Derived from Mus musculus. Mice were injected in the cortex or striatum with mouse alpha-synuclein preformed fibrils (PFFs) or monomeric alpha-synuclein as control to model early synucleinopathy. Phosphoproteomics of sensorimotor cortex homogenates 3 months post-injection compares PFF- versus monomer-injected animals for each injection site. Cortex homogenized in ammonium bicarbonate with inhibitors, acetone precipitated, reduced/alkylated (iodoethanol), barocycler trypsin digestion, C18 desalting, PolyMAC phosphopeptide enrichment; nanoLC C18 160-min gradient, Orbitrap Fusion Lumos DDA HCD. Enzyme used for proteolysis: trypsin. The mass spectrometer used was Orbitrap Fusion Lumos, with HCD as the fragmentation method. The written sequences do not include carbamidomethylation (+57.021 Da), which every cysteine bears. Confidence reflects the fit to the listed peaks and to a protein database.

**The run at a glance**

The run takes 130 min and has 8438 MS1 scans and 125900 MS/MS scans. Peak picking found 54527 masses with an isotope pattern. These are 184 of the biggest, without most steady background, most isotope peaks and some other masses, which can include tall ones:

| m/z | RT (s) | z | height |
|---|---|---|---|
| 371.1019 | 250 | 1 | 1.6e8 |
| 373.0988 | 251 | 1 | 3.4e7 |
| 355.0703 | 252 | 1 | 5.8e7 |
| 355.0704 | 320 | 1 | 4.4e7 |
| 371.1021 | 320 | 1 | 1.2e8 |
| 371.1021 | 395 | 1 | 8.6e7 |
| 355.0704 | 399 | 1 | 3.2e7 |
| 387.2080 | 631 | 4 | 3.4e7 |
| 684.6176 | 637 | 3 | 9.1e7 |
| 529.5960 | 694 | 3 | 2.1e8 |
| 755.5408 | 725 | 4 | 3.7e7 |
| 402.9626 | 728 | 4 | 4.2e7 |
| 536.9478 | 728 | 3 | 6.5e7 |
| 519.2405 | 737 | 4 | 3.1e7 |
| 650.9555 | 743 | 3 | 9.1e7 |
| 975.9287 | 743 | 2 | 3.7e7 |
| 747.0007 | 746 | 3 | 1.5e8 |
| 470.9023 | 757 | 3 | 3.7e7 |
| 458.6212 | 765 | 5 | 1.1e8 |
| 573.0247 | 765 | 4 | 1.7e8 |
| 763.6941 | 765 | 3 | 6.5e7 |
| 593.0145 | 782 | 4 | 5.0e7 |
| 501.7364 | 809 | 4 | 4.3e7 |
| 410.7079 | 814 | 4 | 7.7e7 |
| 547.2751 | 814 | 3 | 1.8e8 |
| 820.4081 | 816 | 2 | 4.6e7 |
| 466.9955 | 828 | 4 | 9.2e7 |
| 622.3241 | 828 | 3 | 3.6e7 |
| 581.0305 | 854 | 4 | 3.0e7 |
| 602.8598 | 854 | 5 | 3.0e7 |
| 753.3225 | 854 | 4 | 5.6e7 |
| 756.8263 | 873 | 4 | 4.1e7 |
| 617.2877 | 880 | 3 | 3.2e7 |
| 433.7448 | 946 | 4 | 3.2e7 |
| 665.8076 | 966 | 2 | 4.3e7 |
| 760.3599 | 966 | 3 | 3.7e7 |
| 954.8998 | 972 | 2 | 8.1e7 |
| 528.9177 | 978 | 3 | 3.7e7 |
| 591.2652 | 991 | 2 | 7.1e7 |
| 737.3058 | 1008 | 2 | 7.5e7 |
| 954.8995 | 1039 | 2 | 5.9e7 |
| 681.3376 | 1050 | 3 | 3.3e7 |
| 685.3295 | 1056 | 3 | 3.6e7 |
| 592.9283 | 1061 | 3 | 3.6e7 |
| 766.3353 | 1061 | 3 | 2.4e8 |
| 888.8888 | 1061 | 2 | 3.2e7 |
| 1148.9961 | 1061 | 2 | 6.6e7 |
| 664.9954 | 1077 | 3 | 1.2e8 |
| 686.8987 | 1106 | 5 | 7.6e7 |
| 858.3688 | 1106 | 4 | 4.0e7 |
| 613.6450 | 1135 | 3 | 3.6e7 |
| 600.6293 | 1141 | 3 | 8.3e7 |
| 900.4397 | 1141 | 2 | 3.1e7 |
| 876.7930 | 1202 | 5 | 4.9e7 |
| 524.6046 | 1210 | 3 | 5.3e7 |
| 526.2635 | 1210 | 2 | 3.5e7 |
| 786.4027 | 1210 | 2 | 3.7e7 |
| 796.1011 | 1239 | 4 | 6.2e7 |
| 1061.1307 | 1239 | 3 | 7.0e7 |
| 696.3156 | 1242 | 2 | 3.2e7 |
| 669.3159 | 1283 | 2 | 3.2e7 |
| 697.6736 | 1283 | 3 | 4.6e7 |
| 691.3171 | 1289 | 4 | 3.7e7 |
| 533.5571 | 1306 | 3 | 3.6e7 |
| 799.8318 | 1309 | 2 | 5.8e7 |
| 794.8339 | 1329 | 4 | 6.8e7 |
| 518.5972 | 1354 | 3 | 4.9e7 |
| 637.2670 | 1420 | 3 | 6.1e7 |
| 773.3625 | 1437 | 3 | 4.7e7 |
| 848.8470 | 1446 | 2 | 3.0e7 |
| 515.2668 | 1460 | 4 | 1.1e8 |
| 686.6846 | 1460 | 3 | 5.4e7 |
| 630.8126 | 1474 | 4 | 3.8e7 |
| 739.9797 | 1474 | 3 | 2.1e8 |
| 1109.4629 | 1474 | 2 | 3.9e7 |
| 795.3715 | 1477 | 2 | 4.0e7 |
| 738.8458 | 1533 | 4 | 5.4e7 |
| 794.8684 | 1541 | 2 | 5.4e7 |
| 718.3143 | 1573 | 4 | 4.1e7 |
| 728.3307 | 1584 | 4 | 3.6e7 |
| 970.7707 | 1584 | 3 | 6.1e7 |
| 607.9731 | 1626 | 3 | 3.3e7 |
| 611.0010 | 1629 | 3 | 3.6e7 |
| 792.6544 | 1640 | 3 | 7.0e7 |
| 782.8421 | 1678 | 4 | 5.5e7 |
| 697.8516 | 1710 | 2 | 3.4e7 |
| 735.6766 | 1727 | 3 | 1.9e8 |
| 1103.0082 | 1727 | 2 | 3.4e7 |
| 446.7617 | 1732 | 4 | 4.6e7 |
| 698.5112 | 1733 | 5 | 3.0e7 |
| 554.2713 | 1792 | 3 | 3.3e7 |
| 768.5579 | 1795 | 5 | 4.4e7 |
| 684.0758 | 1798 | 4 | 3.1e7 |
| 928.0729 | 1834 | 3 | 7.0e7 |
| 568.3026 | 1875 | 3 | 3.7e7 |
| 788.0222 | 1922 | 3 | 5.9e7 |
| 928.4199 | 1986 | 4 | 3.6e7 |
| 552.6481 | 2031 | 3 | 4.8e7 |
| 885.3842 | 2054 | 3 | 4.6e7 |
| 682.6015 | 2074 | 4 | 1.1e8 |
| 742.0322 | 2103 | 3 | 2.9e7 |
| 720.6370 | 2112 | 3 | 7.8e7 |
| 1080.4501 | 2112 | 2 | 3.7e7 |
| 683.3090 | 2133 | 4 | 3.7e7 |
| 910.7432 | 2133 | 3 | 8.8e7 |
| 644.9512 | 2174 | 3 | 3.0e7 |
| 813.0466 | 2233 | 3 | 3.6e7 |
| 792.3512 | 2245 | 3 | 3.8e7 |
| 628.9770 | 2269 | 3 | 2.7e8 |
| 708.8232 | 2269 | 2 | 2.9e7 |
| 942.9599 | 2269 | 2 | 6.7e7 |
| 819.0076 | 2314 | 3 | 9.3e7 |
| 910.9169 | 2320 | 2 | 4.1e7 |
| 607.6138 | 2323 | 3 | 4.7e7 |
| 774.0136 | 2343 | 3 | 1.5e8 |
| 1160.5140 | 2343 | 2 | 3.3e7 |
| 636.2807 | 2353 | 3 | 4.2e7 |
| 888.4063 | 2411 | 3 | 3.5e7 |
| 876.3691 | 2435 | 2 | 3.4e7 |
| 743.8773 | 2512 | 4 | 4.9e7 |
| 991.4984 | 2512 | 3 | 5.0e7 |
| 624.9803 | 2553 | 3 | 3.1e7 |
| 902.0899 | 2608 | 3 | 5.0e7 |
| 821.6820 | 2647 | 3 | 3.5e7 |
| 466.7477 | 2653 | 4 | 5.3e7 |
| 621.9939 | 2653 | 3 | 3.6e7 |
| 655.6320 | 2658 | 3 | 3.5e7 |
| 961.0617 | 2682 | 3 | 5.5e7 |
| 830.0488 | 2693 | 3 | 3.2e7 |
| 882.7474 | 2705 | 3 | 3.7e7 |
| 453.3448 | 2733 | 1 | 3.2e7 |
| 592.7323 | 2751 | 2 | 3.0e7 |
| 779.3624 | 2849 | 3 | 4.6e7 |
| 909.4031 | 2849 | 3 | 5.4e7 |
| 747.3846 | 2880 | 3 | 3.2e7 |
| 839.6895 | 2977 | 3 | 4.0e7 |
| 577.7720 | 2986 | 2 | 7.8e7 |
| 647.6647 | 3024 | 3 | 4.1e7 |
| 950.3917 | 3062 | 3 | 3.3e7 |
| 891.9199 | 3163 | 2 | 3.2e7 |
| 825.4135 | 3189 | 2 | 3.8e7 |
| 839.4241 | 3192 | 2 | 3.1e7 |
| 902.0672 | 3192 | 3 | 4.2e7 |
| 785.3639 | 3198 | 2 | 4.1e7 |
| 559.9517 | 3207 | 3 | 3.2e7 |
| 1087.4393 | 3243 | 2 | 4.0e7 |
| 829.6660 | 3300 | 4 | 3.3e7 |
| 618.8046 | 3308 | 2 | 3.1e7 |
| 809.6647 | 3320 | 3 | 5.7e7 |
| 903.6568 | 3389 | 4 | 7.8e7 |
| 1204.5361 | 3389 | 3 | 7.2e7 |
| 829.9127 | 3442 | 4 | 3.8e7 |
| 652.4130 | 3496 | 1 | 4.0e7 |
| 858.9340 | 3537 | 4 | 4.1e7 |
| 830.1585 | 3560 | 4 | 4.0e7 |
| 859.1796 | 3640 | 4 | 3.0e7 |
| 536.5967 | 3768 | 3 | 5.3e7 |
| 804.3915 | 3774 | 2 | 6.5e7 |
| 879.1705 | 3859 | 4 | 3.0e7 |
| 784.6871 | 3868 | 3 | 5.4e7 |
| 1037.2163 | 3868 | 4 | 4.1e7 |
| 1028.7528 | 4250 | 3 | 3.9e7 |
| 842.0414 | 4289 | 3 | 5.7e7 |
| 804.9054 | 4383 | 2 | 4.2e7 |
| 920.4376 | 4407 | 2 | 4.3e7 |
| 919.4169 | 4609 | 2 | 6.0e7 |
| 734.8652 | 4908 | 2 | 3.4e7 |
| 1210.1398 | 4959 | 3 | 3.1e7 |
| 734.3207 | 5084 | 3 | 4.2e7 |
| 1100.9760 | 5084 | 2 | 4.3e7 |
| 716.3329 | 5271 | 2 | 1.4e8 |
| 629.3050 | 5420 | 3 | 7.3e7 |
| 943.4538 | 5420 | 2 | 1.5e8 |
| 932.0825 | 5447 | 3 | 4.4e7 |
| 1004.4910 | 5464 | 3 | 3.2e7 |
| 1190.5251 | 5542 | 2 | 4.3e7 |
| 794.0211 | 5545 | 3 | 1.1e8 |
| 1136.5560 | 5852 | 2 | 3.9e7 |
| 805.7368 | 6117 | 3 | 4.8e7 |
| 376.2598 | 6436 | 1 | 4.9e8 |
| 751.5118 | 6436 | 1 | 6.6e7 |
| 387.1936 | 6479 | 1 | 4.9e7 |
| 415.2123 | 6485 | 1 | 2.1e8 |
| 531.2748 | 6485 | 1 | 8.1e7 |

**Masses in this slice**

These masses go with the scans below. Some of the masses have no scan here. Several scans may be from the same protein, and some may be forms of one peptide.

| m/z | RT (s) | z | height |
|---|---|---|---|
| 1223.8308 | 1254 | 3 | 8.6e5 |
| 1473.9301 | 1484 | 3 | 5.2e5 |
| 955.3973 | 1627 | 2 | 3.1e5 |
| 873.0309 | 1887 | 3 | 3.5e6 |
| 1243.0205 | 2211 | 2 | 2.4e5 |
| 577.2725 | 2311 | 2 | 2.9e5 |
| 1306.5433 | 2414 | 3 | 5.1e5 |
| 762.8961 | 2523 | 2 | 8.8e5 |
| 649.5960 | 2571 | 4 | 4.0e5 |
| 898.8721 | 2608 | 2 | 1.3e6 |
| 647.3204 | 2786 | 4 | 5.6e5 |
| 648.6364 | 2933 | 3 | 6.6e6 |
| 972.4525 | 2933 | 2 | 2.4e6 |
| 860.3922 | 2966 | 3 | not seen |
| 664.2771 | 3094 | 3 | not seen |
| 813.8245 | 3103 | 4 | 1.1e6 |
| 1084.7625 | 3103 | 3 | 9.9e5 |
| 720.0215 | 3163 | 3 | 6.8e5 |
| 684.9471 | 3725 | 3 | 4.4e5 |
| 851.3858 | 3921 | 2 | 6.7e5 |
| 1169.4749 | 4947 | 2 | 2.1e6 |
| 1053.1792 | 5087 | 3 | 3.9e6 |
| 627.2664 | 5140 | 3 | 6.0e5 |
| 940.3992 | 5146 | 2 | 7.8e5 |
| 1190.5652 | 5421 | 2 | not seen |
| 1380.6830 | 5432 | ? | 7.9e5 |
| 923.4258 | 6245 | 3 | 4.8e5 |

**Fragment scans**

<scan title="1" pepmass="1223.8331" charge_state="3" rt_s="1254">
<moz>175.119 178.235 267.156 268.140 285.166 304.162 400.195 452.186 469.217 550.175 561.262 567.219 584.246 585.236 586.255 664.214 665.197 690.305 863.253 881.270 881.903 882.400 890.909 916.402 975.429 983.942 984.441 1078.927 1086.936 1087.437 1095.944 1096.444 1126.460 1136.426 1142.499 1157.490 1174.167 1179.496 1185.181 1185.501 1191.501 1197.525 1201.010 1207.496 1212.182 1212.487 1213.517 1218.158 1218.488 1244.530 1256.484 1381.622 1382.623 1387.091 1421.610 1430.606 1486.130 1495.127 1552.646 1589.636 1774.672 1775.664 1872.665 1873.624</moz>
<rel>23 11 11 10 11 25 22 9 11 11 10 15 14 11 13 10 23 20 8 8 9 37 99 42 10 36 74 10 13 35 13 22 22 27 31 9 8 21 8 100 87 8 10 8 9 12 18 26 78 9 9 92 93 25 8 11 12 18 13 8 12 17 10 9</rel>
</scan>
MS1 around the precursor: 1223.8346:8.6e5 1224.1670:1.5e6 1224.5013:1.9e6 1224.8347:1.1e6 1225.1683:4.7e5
Ion assignments: 175.12 y1; 304.16 y2; 561.26 y4; 690.31 y5; 916.40 y7; 1142.50 y9; 1381.62 y12; 890.91 y15 2+; 983.94 y17 2+; 285.17 b2; 881.90 y15-H2O 2+; 882.40 y15-NH3 2+; 975.43 y17-NH3 2+; 1191.50 y22-H2O 2+; 1421.61 y27-NH3 2+; 1486.13 y28-NH3 2+; 267.16 b2-H2O; 268.14 b2-NH3; 469.22 b4-H3PO4; 584.25 b5-H3PO4; 664.21 b5-H2O; 665.20 b5-NH3; 881.27 b7-NH3; 1095.94 b21-H3PO4 2+; 1136.43 b21-NH3 2+; 1218.16 p-NH3 3+; 400.20 int DQR; 984.44 y17 2+ isotope; 1096.44 b21-H3PO4 2+ isotope; 1218.49 p-NH3 3+ isotope; 1382.62 y12 isotope
Putative peptide: QRS(ph)DDESPSTSSGSSDADQRDPAAPEPEEQEER (leaning, 75%) or QRSDDES(ph)PSTSSGSSDADQRDPAAPEPEEQEER (doubtful, 10%)
The site of the modification is ambiguous.

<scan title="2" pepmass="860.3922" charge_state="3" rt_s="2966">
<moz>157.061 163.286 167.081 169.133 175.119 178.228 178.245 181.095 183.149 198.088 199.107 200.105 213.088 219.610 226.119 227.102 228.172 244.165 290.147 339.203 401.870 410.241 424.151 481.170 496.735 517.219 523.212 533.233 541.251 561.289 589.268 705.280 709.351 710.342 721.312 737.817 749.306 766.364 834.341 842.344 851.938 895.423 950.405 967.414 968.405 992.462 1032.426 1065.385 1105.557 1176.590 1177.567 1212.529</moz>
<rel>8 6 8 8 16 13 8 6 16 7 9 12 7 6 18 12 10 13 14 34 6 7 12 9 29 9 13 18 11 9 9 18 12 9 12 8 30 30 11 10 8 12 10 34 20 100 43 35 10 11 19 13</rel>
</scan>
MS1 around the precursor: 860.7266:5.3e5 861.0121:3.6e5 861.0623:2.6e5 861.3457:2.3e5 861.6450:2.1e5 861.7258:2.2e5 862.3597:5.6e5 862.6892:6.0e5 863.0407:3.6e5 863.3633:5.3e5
Ion assignments: 244.17 y2; 541.25 y4; 709.35 y6; 766.36 y7; 895.42 y8; 992.46 y9; 496.74 y9 2+; 1105.56 y10; 1176.59 y11; 1065.39 b9; 737.82 b13 2+; 424.15 b4-H3PO4; 481.17 b5-H3PO4; 967.41 b9-H3PO4; 1177.57 b11-H3PO4; 589.27 b11-H3PO4 2+; 199.11 int EP-CO; 200.11 int QA; 226.12 int GPA; 227.10 int EP; 339.20 int PLQ; 410.24 int PLQA
Putative peptide: (pyro)-QDS(ph)QGQKTEPLQALPEGPAHCPK (leaning, 75%) or (pyro)-QDSQGQKT(ph)EPLQALPEGPAHCPK (doubtful, 25%)
The site of the modification is ambiguous.

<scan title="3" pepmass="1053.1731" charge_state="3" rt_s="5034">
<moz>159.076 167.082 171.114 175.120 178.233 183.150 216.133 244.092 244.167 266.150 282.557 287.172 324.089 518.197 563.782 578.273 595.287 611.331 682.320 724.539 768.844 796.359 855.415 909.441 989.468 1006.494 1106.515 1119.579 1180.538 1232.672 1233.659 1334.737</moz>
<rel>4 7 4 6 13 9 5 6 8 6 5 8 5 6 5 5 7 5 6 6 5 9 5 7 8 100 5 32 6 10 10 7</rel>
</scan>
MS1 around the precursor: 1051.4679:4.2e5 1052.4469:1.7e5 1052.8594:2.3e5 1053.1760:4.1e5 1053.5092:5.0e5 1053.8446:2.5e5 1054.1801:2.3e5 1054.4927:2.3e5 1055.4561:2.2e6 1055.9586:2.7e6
Ion assignments: 175.12 y1; 595.29 y5; 682.32 y6; 796.36 y7; 909.44 y8; 1006.49 y9; 1119.58 y10; 1232.67 y11; 216.13 b2; 287.17 b3; 989.47 y9-NH3; 159.08 int SA; 244.09 int DQ
Putative peptide: SKAPGS(ph)PVSSLSADQASSSTLLPLNSGEFSR (tentative, 45%) or SKAPGSPVSSLSADQAS(ph)SSTLLPLNSGEFSR (doubtful, 5%) or SKAPGSPVS(ph)SLSADQASSSTLLPLNSGEFSR (doubtful, 5%) or SKAPGSPVSSLSADQASS(ph)STLLPLNSGEFSR (doubtful, 5%)
The site of the modification is ambiguous.

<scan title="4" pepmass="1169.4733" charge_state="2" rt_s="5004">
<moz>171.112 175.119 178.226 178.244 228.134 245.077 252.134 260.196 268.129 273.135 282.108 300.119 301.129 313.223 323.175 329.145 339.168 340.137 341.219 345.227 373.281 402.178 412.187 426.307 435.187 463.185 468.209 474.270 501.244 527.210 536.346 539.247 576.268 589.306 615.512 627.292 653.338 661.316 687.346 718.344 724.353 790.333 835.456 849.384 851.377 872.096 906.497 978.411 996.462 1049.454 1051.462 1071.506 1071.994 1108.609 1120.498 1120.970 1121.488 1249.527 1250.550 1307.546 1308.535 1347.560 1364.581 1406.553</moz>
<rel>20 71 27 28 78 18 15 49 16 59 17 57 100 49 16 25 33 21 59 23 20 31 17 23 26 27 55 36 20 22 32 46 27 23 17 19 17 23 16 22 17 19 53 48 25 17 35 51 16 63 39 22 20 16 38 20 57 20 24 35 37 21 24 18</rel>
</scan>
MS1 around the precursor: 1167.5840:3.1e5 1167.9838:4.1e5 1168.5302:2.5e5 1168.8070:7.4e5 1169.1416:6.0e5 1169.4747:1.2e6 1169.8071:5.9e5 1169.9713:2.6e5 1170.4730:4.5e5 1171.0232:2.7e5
Ion assignments: 260.20 y2; 373.28 y3; 536.35 y4; 835.46 y7; 906.50 y8; 301.13 b2; 402.18 b3; 501.24 b4; 627.29 b6-H3PO4; 273.14 a2; 1120.50 p-H3PO4 2+; 282.11 int PSD-H2O; 300.12 int PSD; 463.19 int PSDY; 576.27 int PSDYI
Putative peptide: HYTVGS(ph)Y(ph)DSFDAPSDYIIK (tentative, 45%) or HYTVGS(ph)YDS(ph)FDAPSDYIIK (tentative, 45%) or HYTVGSY(ph)DS(ph)FDAPSDYIIK (doubtful, 10%)
The site of the modification is ambiguous.

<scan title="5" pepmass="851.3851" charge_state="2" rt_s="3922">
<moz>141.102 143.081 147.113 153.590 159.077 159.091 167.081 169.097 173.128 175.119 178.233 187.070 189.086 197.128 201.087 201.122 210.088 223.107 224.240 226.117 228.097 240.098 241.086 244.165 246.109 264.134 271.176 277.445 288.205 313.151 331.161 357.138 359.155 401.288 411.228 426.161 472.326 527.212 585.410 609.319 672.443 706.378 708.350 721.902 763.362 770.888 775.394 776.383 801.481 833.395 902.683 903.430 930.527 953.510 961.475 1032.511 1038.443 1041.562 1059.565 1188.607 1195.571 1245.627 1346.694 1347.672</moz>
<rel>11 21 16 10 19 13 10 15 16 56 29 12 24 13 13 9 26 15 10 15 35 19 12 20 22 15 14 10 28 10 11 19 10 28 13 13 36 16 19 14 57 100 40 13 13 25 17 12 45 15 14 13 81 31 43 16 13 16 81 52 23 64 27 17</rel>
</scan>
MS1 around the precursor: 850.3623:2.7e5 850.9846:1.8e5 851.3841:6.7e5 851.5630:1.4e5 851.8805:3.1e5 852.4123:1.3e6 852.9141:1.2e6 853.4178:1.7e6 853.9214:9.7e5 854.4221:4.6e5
Ion assignments: 175.12 y1; 288.21 y2; 401.29 y3; 472.33 y4; 585.41 y5; 672.44 y6; 801.48 y7; 930.53 y8; 1059.57 y9; 1188.61 y10; 1245.63 y11; 1346.69 y12; 189.09 b2; 271.18 y2-NH3; 1041.56 y9-H2O; 708.35 y13-H3PO4 2+; 359.16 b4-H3PO4; 159.08 int TG; 173.13 int SL-CO; 187.07 int GE; 201.12 int SL
Putative peptide: TSS(ph)TGEEEESLAILR (fairly confident, 85%) or TSST(ph)GEEEESLAILR (doubtful, 5%)
The site of the modification is ambiguous.

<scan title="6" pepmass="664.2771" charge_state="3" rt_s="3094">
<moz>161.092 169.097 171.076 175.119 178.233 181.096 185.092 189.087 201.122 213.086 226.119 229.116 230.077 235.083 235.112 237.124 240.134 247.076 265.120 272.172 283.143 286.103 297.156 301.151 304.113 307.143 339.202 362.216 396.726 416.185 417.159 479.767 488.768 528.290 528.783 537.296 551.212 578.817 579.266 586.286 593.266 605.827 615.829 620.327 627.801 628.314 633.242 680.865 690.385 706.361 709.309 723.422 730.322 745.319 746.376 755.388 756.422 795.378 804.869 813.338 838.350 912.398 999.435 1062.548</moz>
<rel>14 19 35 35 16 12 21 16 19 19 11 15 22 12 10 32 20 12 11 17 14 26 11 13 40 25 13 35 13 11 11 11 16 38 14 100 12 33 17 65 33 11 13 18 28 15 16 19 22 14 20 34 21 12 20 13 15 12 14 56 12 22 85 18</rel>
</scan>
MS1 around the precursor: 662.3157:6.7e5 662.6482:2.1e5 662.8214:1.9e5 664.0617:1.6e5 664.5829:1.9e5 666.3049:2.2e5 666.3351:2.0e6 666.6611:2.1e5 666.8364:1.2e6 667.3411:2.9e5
Ion assignments: 175.12 y1; 272.17 y2; 723.42 y6; 362.22 y6 2+; 586.29 y10 2+; 189.09 b2; 304.11 b3; 396.73 y7-H3PO4 2+; 488.77 y9-H3PO4 2+; 537.30 y10-H3PO4 2+; 627.80 y11-H3PO4 2+; 171.08 b2-H2O; 286.10 b3-H2O; 161.09 a2
Putative peptide: STDMGFT(ph)PPSS(ph)PPTRPR (fairly confident, 90%) or STDMGFT(ph)PPS(ph)SPPTRPR (doubtful, 5%)
The site of the modification is ambiguous.

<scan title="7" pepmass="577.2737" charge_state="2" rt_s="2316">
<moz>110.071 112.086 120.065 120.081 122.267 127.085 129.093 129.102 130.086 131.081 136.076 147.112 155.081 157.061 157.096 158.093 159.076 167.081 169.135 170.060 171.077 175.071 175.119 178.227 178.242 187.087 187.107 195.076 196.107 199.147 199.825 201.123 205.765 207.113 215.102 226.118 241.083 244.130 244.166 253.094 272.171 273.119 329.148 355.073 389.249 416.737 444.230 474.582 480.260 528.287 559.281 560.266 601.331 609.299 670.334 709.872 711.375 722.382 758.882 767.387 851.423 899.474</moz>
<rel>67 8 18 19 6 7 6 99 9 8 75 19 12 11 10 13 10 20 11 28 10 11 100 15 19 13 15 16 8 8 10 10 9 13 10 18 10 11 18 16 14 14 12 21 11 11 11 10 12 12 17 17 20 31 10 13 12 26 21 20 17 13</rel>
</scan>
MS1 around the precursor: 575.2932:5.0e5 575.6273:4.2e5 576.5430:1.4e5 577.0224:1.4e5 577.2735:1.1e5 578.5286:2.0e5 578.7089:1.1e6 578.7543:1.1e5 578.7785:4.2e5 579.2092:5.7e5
Ion assignments: none
Putative peptide: no confident match

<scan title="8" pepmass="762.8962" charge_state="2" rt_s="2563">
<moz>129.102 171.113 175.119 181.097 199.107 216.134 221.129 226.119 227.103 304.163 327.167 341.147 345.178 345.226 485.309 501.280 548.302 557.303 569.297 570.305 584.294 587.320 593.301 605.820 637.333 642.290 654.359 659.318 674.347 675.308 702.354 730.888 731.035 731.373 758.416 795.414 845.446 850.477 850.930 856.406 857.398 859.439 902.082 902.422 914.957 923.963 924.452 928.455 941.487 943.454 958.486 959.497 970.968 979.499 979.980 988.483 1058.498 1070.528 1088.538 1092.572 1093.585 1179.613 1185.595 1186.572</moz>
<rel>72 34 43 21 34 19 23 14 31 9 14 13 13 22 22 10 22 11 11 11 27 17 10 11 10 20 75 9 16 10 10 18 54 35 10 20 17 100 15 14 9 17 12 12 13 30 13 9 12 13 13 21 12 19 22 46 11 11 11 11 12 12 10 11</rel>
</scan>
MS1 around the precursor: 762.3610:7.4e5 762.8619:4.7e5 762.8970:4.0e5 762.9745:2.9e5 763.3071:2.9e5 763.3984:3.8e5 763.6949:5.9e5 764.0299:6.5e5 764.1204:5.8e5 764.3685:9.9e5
Ion assignments: 175.12 y1; 345.23 y3; 557.30 y5; 654.36 y6; 850.48 y8; 1092.57 y10; 1179.61 y11; 199.11 b2; 675.31 b6; 637.33 y6-NH3; 181.10 b2-H2O; 171.11 a2; 1093.59 y10 isotope
Putative peptide: PTFSNQPVPPDAVR (confident, 99%)

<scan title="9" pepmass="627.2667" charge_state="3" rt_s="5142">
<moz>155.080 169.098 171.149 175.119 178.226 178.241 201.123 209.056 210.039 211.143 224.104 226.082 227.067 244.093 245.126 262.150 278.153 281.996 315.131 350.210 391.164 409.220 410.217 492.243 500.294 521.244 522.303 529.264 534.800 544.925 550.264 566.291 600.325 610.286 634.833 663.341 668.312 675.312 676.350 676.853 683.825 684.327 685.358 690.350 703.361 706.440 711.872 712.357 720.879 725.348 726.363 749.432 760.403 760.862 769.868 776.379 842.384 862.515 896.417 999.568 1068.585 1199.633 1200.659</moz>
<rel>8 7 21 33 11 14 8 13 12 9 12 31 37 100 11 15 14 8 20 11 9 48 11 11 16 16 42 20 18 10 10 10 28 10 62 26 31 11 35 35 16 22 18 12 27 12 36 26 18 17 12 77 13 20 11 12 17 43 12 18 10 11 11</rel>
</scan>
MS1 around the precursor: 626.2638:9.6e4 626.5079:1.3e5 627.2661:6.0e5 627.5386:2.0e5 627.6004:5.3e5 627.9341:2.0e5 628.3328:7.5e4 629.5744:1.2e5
Ion assignments: 175.12 y1; 262.15 y2; 409.22 y3; 522.30 y4; 749.43 y6; 862.52 y7; 999.57 y8; 500.29 y8 2+; 244.09 b2; 315.13 b3; 245.13 y2-NH3; 1068.59 y9-H3PO4; 534.80 y9-H3PO4 2+; 1199.63 y10-H3PO4; 600.33 y10-H3PO4 2+; 683.83 y11-H3PO4 2+; 769.87 y13-H3PO4 2+; 226.08 b2-H2O; 227.07 b2-NH3; 684.33 y11-H3PO4 2+ isotope
Putative peptide: DQATS(ph)MS(ph)HINLLFSR (fairly confident, 95%)

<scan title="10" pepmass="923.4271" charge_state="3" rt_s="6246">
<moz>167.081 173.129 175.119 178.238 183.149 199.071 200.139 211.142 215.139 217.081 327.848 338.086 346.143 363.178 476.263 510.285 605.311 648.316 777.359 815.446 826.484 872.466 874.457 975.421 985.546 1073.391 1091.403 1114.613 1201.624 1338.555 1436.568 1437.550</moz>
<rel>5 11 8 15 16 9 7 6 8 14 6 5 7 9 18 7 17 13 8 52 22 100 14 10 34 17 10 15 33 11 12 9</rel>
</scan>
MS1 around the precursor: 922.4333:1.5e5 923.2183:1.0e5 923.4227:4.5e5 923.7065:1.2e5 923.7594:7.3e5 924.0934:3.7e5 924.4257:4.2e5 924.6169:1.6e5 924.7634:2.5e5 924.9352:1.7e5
Ion assignments: 175.12 y1; 363.18 y3; 476.26 y4; 605.31 y5; 815.45 y7; 872.47 y8; 985.55 y9; 1114.61 y10; 1201.62 y11; 1091.40 b9; 648.32 b6-H3PO4; 777.36 b7-H3PO4; 1073.39 b9-H2O; 1437.55 b12-NH3; 183.15 int PL-CO; 199.07 int DT-H2O; 211.14 int PL; 217.08 int DT
Putative peptide: KGS(ph)LS(ph)IEDTFESISELGPLELMGR (fairly confident, 95%)

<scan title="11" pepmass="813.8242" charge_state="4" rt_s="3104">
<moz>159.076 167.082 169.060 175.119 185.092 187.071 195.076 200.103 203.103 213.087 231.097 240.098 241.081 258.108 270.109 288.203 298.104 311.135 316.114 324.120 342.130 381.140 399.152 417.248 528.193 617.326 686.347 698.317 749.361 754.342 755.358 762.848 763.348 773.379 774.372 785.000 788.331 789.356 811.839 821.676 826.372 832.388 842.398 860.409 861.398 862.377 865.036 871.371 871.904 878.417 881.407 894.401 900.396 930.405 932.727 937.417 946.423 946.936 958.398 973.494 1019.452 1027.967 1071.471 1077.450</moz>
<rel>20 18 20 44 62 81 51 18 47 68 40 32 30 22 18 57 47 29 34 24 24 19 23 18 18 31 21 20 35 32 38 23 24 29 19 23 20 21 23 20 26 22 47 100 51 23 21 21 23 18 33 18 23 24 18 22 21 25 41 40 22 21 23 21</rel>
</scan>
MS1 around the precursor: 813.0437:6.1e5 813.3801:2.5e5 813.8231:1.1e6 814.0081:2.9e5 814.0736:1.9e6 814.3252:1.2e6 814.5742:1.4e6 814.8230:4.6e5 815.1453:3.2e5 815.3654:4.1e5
Ion assignments: 175.12 y1; 288.20 y2; 417.25 y3; 617.33 y5; 871.37 y7; 958.40 y8; 1071.47 y9; 231.10 b2; 686.35 y6-H3PO4; 773.38 y7-H3PO4; 860.41 y8-H3PO4; 973.49 y9-H3PO4; 811.84 y14-H3PO4 2+; 213.09 b2-H2O; 342.13 b3-H2O; 399.15 b4-H2O; 528.19 b5-H2O; 203.10 a2; 298.10 int EGE-H2O; 316.11 int EGE
Putative peptide: ETEGEEQAQYMHVGS(ph)CQHLSSS(ph)AEELR (leaning, 75%) or ETEGEEQAQYMHVGS(ph)CQHLSS(ph)SAEELR (doubtful, 10%)
The site of the modification is ambiguous.

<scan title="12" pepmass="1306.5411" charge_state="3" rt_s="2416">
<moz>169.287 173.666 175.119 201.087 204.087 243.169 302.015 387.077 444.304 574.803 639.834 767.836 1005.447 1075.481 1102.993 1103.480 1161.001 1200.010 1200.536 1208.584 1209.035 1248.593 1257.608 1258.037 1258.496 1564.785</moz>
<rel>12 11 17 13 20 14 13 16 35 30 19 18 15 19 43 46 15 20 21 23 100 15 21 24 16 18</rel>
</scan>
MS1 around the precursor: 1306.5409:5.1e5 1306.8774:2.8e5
Ion assignments: 175.12 y1; 444.30 y3; 574.80 y10 2+; 1258.04 y26 2+; 201.09 b2; 1102.99 y24-H3PO4 2+; 1209.04 y26-H3PO4 2+
Putative peptide: AEEDSGNQNSEQIPDGGGGGGGGS(ph)DSEAESSQSSLDLRR picked at isotope +1 (doubtful, 20%) or AEEDSGNQNSEQIPDGGGGGGGGSDS(ph)EAESSQSSLDLRR picked at isotope +1 (doubtful, 15%) or AEEDSGNQNSEQIPDGGGGGGGGSDSEAESSQSS(ph)LDLRR picked at isotope +1 (doubtful, 5%) or AEEDSGNQNSEQIPDGGGGGGGGSDSEAESSQS(ph)SLDLRR picked at isotope +1 (doubtful, 5%)
The site of the modification is ambiguous.

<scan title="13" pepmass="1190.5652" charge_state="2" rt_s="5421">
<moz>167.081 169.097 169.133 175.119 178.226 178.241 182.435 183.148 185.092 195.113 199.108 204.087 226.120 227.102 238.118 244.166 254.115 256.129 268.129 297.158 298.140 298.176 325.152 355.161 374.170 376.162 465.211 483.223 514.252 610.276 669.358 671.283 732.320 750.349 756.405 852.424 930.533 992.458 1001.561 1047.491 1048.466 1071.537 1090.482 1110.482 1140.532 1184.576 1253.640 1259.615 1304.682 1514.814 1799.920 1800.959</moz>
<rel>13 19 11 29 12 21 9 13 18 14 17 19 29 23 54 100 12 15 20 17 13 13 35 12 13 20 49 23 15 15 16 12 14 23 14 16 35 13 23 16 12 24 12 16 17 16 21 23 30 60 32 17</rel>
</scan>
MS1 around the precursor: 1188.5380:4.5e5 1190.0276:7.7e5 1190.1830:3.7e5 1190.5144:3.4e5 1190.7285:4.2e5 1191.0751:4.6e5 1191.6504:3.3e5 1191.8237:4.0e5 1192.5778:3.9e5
Ion assignments: 244.17 y2; 930.53 y8; 1001.56 y9; 1304.68 y12; 1514.81 y14; 1799.92 y17; 1071.54 y21 2+; 238.12 b3-H3PO4; 325.15 b4-H3PO4; 483.22 b6-H3PO4; 256.13 int APS; 298.14 int APE; 298.18 int PLS; 374.17 int PEF; 514.25 int PLSTD
Putative peptide: S(ph)APSSAPSTPLSTDAPEFLSIPK (tentative, 60%) or SAPS(ph)SAPSTPLSTDAPEFLSIPK (doubtful, 20%) or SAPSS(ph)APSTPLSTDAPEFLSIPK (doubtful, 5%)
The site of the modification is ambiguous.

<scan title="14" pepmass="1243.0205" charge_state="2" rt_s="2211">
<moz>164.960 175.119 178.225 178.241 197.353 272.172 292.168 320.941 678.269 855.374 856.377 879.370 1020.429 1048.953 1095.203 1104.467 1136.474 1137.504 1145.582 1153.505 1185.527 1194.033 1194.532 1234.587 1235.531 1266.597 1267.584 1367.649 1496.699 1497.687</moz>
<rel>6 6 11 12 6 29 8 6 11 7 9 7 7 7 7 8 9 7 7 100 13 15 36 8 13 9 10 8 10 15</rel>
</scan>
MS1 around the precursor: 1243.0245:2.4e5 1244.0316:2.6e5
Ion assignments: 175.12 y1; 272.17 y2; 855.37 y7; 1153.51 y10; 1266.60 y11; 1367.65 y12; 1496.70 y13; 292.17 b2; 1136.47 y10-NH3; 678.27 b6-H3PO4; 1020.43 b9-H3PO4; 1194.03 p-H3PO4 2+; 1194.53 p-H3PO4 2+ isotope
Putative peptide: KYS(ph)N(deam)SDNVETIPNSGHMEEPR (leaning, 75%) or KYS(ph)NSDN(deam)VETIPNSGHMEEPR (doubtful, 15%)

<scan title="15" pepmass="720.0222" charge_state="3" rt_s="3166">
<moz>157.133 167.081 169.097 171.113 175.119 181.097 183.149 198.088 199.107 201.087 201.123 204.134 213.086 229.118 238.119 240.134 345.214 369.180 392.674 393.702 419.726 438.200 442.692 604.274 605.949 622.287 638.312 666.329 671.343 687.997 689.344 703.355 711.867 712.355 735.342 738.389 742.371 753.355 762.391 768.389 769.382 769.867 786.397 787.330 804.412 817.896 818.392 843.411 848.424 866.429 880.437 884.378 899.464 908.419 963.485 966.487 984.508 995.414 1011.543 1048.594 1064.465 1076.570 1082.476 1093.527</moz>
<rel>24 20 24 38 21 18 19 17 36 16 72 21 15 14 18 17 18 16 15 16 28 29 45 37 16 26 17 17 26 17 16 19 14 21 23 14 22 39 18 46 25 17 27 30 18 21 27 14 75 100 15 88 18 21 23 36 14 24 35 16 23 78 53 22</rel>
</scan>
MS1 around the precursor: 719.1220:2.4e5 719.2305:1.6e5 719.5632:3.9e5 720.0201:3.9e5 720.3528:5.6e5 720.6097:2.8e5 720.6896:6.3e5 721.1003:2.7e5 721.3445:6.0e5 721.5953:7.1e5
Ion assignments: 345.21 y3; 787.33 y7; 884.38 y8; 442.69 y8 2+; 1082.48 y10; 703.36 y13 2+; 666.33 b6; 753.36 b7; 866.43 b8; 963.49 b9; 1076.57 b10; 689.34 y7-H3PO4; 786.40 y8-H3PO4; 393.70 y8-H3PO4 2+; 984.51 y10-H3PO4; 1064.47 y10-H2O; 735.34 b7-H2O; 848.42 b8-H2O; 157.13 a2; 171.11 int PT-CO; 181.10 int PT-H2O; 199.11 int PT; 201.12 int SL
Putative peptide: ALEQSHSLPLPTPSSTS(ph)PTK (tentative, 60%) or ALEQSHSLPLPTPSST(ph)SPTK (doubtful, 10%) or ALEQSHSLPLPTPSS(ph)TSPTK (doubtful, 10%)
The site of the modification is ambiguous.

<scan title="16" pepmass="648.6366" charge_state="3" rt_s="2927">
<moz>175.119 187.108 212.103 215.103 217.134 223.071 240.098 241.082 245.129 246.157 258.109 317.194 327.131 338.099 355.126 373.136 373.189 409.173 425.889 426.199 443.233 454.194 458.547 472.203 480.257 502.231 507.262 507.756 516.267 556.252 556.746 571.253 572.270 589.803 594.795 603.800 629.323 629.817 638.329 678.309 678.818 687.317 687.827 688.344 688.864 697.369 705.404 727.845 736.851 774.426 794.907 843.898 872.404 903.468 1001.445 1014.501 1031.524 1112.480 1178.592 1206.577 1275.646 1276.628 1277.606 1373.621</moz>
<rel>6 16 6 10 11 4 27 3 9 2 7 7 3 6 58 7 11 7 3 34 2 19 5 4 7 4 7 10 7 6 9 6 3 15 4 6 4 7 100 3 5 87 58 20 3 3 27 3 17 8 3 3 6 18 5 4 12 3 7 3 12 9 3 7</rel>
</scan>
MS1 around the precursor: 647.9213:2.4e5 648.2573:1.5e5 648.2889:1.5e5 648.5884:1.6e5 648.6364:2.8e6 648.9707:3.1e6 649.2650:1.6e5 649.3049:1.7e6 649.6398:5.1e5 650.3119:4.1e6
Ion assignments: 175.12 y1; 246.16 y2; 317.19 y3; 480.26 y4; 705.40 y6; 872.40 y7; 1001.45 y8; 1373.62 y11; 687.32 y11 2+; 736.85 y12 2+; 843.90 y14 2+; 258.11 b2; 373.14 b3; 472.20 b4; 774.43 y7-H3PO4; 903.47 y8-H3PO4; 1031.52 y9-H3PO4; 1112.48 y9-NH3; 516.27 y9-H3PO4 2+; 556.25 y9-H2O 2+; 556.75 y9-NH3 2+; 1178.59 y10-H3PO4; 589.80 y10-H3PO4 2+; 1275.65 y11-H3PO4; 638.33 y11-H3PO4 2+; 678.31 y11-H2O 2+; 727.85 y12-H2O 2+; 794.91 y14-H3PO4 2+; 240.10 b2-H2O; 241.08 b2-NH3; 355.13 b3-H2O; 454.19 b4-H2O; 187.11 int DV-CO; 215.10 int DV; 217.13 int PF-CO; 245.13 int PF; 373.19 int PFQ; 502.23 int PFQE
Putative peptide: EQDVVPFQES(ph)PKYAAR (confident, 99%)

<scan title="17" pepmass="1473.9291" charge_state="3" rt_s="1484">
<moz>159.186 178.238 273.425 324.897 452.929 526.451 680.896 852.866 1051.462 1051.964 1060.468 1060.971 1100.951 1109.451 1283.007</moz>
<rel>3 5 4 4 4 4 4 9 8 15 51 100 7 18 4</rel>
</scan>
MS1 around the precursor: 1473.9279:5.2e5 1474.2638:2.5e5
Ion assignments: none
Putative peptide: no peptide assigned

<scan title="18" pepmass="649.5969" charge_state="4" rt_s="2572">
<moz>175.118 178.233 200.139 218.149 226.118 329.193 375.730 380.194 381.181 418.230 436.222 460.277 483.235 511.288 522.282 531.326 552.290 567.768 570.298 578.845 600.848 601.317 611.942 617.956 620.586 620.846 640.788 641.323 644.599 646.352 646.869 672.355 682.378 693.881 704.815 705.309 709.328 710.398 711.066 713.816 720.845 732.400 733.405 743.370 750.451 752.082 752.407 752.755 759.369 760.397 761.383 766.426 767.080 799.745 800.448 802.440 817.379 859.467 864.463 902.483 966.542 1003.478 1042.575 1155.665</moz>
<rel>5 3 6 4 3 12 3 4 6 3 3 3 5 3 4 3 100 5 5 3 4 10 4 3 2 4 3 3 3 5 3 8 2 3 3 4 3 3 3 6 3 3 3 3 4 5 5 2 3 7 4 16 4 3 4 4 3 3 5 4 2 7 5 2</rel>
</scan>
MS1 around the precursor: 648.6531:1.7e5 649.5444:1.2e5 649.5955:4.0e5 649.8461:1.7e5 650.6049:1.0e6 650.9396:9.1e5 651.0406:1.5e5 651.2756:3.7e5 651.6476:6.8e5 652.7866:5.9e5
Ion assignments: 218.15 y2; 460.28 y4; 672.36 y6; 800.45 y7; 1042.58 y9; 1155.67 y10; 646.87 y11 2+; 682.38 y12 2+; 766.43 y14 2+; 511.29 y14 3+; 902.48 y17 2+; 966.54 y18 2+; 200.14 b2; 720.85 b14 2+
Putative peptide: AKTS(ph)PVKSNAPAAHLEIKPDELAK (leaning, 75%) or AKT(ph)SPVKSNAPAAHLEIKPDELAK (doubtful, 15%) or AKTSPVKS(ph)NAPAAHLEIKPDELAK (doubtful, 10%)
The site of the modification is ambiguous.

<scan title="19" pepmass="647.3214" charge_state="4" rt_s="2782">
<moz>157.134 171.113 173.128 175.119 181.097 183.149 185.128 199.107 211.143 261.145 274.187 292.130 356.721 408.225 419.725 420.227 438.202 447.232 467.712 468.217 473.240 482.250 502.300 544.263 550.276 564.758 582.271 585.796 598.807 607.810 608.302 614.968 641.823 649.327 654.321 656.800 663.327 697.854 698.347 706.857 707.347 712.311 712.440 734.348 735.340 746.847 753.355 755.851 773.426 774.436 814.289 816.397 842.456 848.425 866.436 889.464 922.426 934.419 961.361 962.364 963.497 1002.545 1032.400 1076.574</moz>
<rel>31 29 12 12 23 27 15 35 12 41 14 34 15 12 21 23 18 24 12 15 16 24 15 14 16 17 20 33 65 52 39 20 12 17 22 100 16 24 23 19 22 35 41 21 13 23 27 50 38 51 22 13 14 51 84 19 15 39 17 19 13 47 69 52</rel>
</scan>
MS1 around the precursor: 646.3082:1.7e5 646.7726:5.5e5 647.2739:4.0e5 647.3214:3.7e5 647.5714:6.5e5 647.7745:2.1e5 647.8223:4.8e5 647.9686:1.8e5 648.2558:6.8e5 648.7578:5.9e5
Ion assignments: 175.12 y1; 447.23 y4; 773.43 y7; 564.76 y10 2+; 656.80 y12 2+; 438.20 y12 3+; 755.85 y14 2+; 185.13 b2; 753.36 b7; 866.44 b8; 963.50 b9; 482.25 b9 2+; 1076.57 b10; 842.46 y8-H3PO4; 607.81 y12-H3PO4 2+; 706.86 y14-H3PO4 2+; 746.85 y14-H2O 2+; 735.34 b7-H2O; 848.43 b8-H2O; 473.24 b9-H2O 2+; 157.13 a2
Putative peptide: ALEQSHSLPLPTPSSTS(ph)PTKGNTR (leaning, 80%) or ALEQSHSLPLPTPSS(ph)TSPTKGNTR (doubtful, 5%)
The site of the modification is ambiguous.

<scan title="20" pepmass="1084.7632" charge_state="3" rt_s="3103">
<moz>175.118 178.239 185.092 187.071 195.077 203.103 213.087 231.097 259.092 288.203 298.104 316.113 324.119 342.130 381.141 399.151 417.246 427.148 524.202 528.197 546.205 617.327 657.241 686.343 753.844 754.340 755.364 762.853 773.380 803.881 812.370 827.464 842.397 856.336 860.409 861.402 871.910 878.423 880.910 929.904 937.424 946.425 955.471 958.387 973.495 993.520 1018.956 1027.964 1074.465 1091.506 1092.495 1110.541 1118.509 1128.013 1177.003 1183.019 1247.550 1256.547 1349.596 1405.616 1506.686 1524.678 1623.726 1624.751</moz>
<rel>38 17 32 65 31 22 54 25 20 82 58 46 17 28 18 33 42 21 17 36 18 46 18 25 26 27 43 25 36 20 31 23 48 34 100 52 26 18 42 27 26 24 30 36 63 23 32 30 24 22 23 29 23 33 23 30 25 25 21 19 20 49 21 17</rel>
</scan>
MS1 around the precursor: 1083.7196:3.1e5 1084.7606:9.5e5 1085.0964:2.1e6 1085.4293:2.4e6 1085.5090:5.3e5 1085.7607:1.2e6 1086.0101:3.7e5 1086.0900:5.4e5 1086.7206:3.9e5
Ion assignments: 175.12 y1; 288.20 y2; 417.25 y3; 617.33 y5; 958.39 y8; 231.10 b2; 546.21 b5; 686.34 y6-H3PO4; 773.38 y7-H3PO4; 860.41 y8-H3PO4; 973.50 y9-H3PO4; 929.90 y16-H3PO4 2+; 213.09 b2-H2O; 342.13 b3-H2O; 399.15 b4-H2O; 528.20 b5-H2O; 657.24 b6-H2O; 856.34 b8-H2O; 203.10 a2; 298.10 int EGE-H2O; 316.11 int EGE
Putative peptide: ETEGEEQAQYMHVGS(ph)CQHLSSS(ph)AEELR (leaning, 80%)

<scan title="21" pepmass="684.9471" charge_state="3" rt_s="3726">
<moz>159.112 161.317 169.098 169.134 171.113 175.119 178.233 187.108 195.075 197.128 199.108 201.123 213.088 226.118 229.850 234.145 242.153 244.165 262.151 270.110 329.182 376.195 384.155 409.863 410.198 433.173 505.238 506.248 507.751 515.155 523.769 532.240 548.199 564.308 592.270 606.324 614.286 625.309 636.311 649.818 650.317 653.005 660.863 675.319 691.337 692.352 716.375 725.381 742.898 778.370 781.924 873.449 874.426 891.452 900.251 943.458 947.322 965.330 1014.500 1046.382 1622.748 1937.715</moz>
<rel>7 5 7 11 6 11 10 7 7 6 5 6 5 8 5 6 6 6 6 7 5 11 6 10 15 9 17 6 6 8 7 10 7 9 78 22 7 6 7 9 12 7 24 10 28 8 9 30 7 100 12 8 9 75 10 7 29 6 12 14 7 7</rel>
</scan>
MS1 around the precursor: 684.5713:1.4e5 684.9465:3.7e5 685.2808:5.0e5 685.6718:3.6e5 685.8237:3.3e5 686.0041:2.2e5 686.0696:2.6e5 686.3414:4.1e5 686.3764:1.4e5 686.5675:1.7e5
Ion assignments: 175.12 y1; 262.15 y2; 376.20 y3; 505.24 y4; 592.27 y5; 691.34 y6; 778.37 y7; 891.45 y8; 900.25 b8; 873.45 y8-H2O; 874.43 y8-NH3; 965.33 b9-H3PO4; 159.11 int SV-CO; 169.10 int SV-H2O; 187.11 int SV; 201.12 int LS; 270.11 int PGD; 433.17 int PGDY; 532.24 int PGDYV
Putative peptide: DS(ph)STCPGDYVLSVSENSR (doubtful, 35%) or DSST(ph)CPGDYVLSVSENSR (doubtful, 35%) or DSS(ph)TCPGDYVLSVSENSR (doubtful, 30%)
The site of the modification is ambiguous.

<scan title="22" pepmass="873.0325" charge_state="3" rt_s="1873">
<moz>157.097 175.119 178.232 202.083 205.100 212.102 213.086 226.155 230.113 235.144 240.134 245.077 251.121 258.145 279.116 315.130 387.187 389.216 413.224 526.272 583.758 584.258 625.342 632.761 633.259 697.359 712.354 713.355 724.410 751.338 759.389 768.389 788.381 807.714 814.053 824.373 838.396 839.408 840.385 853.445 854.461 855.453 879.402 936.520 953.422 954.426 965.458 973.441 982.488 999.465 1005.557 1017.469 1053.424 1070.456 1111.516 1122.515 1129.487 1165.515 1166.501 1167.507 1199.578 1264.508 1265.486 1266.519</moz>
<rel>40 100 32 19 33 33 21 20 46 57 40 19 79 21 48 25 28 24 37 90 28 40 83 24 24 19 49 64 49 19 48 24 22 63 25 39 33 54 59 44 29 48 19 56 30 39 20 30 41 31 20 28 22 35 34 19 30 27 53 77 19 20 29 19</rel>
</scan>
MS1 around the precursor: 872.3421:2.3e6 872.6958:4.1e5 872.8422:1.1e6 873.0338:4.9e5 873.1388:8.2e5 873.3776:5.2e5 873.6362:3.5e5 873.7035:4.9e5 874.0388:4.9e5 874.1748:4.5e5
Ion assignments: 175.12 y1; 389.22 y3; 526.27 y4; 625.34 y5; 724.41 y6; 853.45 y7; 982.49 y8; 230.11 b2; 965.46 y8-NH3; 212.10 b2-H2O; 213.09 b2-NH3; 697.36 b6-H3PO4
Putative peptide: TQELRS(ph)AKDS(ph)DDEEEVVHVDR (confident, 98%)

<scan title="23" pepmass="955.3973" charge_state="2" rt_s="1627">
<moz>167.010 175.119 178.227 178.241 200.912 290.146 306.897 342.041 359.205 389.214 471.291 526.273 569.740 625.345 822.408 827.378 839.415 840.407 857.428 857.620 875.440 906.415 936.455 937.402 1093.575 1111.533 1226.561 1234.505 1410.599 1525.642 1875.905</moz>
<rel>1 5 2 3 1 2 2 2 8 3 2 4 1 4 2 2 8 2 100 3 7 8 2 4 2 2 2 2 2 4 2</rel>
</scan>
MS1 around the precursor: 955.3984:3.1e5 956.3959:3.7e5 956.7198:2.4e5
Relative to scan 22, this peptide measures about 707.30 Da lighter. Shared peaks include that scan's y1, y3, y4 and y5.
Ion assignments: 175.12 y1; 290.15 y2; 389.21 y3; 526.27 y4; 625.35 y5; 1111.53 y9; 1226.56 y10; 1410.60 y12-H3PO4; 1525.64 y13-H3PO4; 827.38 y14-H3PO4 2+; 906.42 p-H3PO4 2+
Putative peptide: SAKDS(ph)DDEEEVVHVDR (fairly confident, 95%)

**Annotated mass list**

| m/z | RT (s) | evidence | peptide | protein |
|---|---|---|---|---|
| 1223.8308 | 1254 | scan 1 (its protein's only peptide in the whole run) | QRS(ph)DDESPSTSSGSSDADQRDPAAPEPEEQEER (site uncertain) | Ube2e3 (rests on one peptide) |
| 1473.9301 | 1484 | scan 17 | unlabelled | - |
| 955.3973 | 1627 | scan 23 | SAKDS(ph)DDEEEVVHVDR | Stx1b |
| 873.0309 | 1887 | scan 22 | TQELRS(ph)AKDS(ph)DDEEEVVHVDR | Stx1b |
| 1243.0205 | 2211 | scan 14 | KYS(ph)N(deam)SDNVETIPNSGHMEEPR (uncertain) | Gpr158 |
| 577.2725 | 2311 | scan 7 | unlabelled | - |
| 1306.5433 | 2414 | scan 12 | AEEDSGNQNSEQIPDGGGGGGGGS(ph)DSEAESSQSSLDLRR picked at isotope +1 (only a guess) | Hecw1, if the peptide is right |
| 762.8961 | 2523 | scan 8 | PTFSNQPVPPDAVR | Mpp2 |
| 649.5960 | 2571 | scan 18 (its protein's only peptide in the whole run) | AKTS(ph)PVKSNAPAAHLEIKPDELAK (site uncertain) | Spats2l (rests on one peptide) |
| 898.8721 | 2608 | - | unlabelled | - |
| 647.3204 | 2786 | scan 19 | ALEQSHSLPLPTPSSTS(ph)PTKGNTR (site uncertain) | Mcf2l |
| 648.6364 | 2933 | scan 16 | EQDVVPFQES(ph)PKYAAR | Shank1 |
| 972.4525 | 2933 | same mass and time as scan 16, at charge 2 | EQDVVPFQES(ph)PKYAAR | Shank1 |
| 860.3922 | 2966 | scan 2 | (pyro)-QDS(ph)QGQKTEPLQALPEGPAHCPK (site uncertain) | Disp2 |
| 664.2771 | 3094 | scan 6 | STDMGFT(ph)PPSS(ph)PPTRPR (site uncertain) | Kif21b |
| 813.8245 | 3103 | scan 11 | ETEGEEQAQYMHVGS(ph)CQHLSSS(ph)AEELR (site uncertain) | Kcna3 |
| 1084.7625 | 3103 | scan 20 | ETEGEEQAQYMHVGS(ph)CQHLSSS(ph)AEELR (uncertain) | Kcna3, if the peptide is right |
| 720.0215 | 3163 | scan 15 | ALEQSHSLPLPTPSSTS(ph)PTK (site uncertain) | Mcf2l |
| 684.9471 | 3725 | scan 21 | DS(ph)STCPGDYVLSVSENSR (site uncertain) | Crkl |
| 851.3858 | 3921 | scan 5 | TSS(ph)TGEEEESLAILR (site uncertain) | Mcf2l |
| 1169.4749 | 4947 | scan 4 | HYTVGS(ph)Y(ph)DSFDAPSDYIIK (site uncertain) | a variant or close relative of Shank1 |
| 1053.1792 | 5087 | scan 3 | SKAPGS(ph)PVSSLSADQASSSTLLPLNSGEFSR (only a guess) | Aspscr1, if the peptide is right |
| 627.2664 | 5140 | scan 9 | DQATS(ph)MS(ph)HINLLFSR | Fam171a1 |
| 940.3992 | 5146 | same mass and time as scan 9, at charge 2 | DQATS(ph)MS(ph)HINLLFSR | Fam171a1 |
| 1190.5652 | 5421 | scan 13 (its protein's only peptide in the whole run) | S(ph)APSSAPSTPLSTDAPEFLSIPK (site uncertain) | Pitpnc1 (rests on one peptide) |
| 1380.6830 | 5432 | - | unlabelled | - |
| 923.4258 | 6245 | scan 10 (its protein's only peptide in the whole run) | KGS(ph)LS(ph)IEDTFESISELGPLELMGR | Syt12 (rests on one peptide) |

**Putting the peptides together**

- Scans 4 and 16: 2 peptides of SH3 and multiple ankyrin repeat domains protein 1 (Shank1, D3YZU1) or of its close relatives.
- Scans 5, 15 and 19: 3 peptides of Guanine nucleotide exchange factor DBS (Mcf2l, Q64096). These scans cover residues 619-633 and 960-983 of its 1149 residues.
- Scans 22 and 23: 2 peptides of Syntaxin-1B (Stx1b, P61264). These scans cover residues 5-25 of its 288 residues.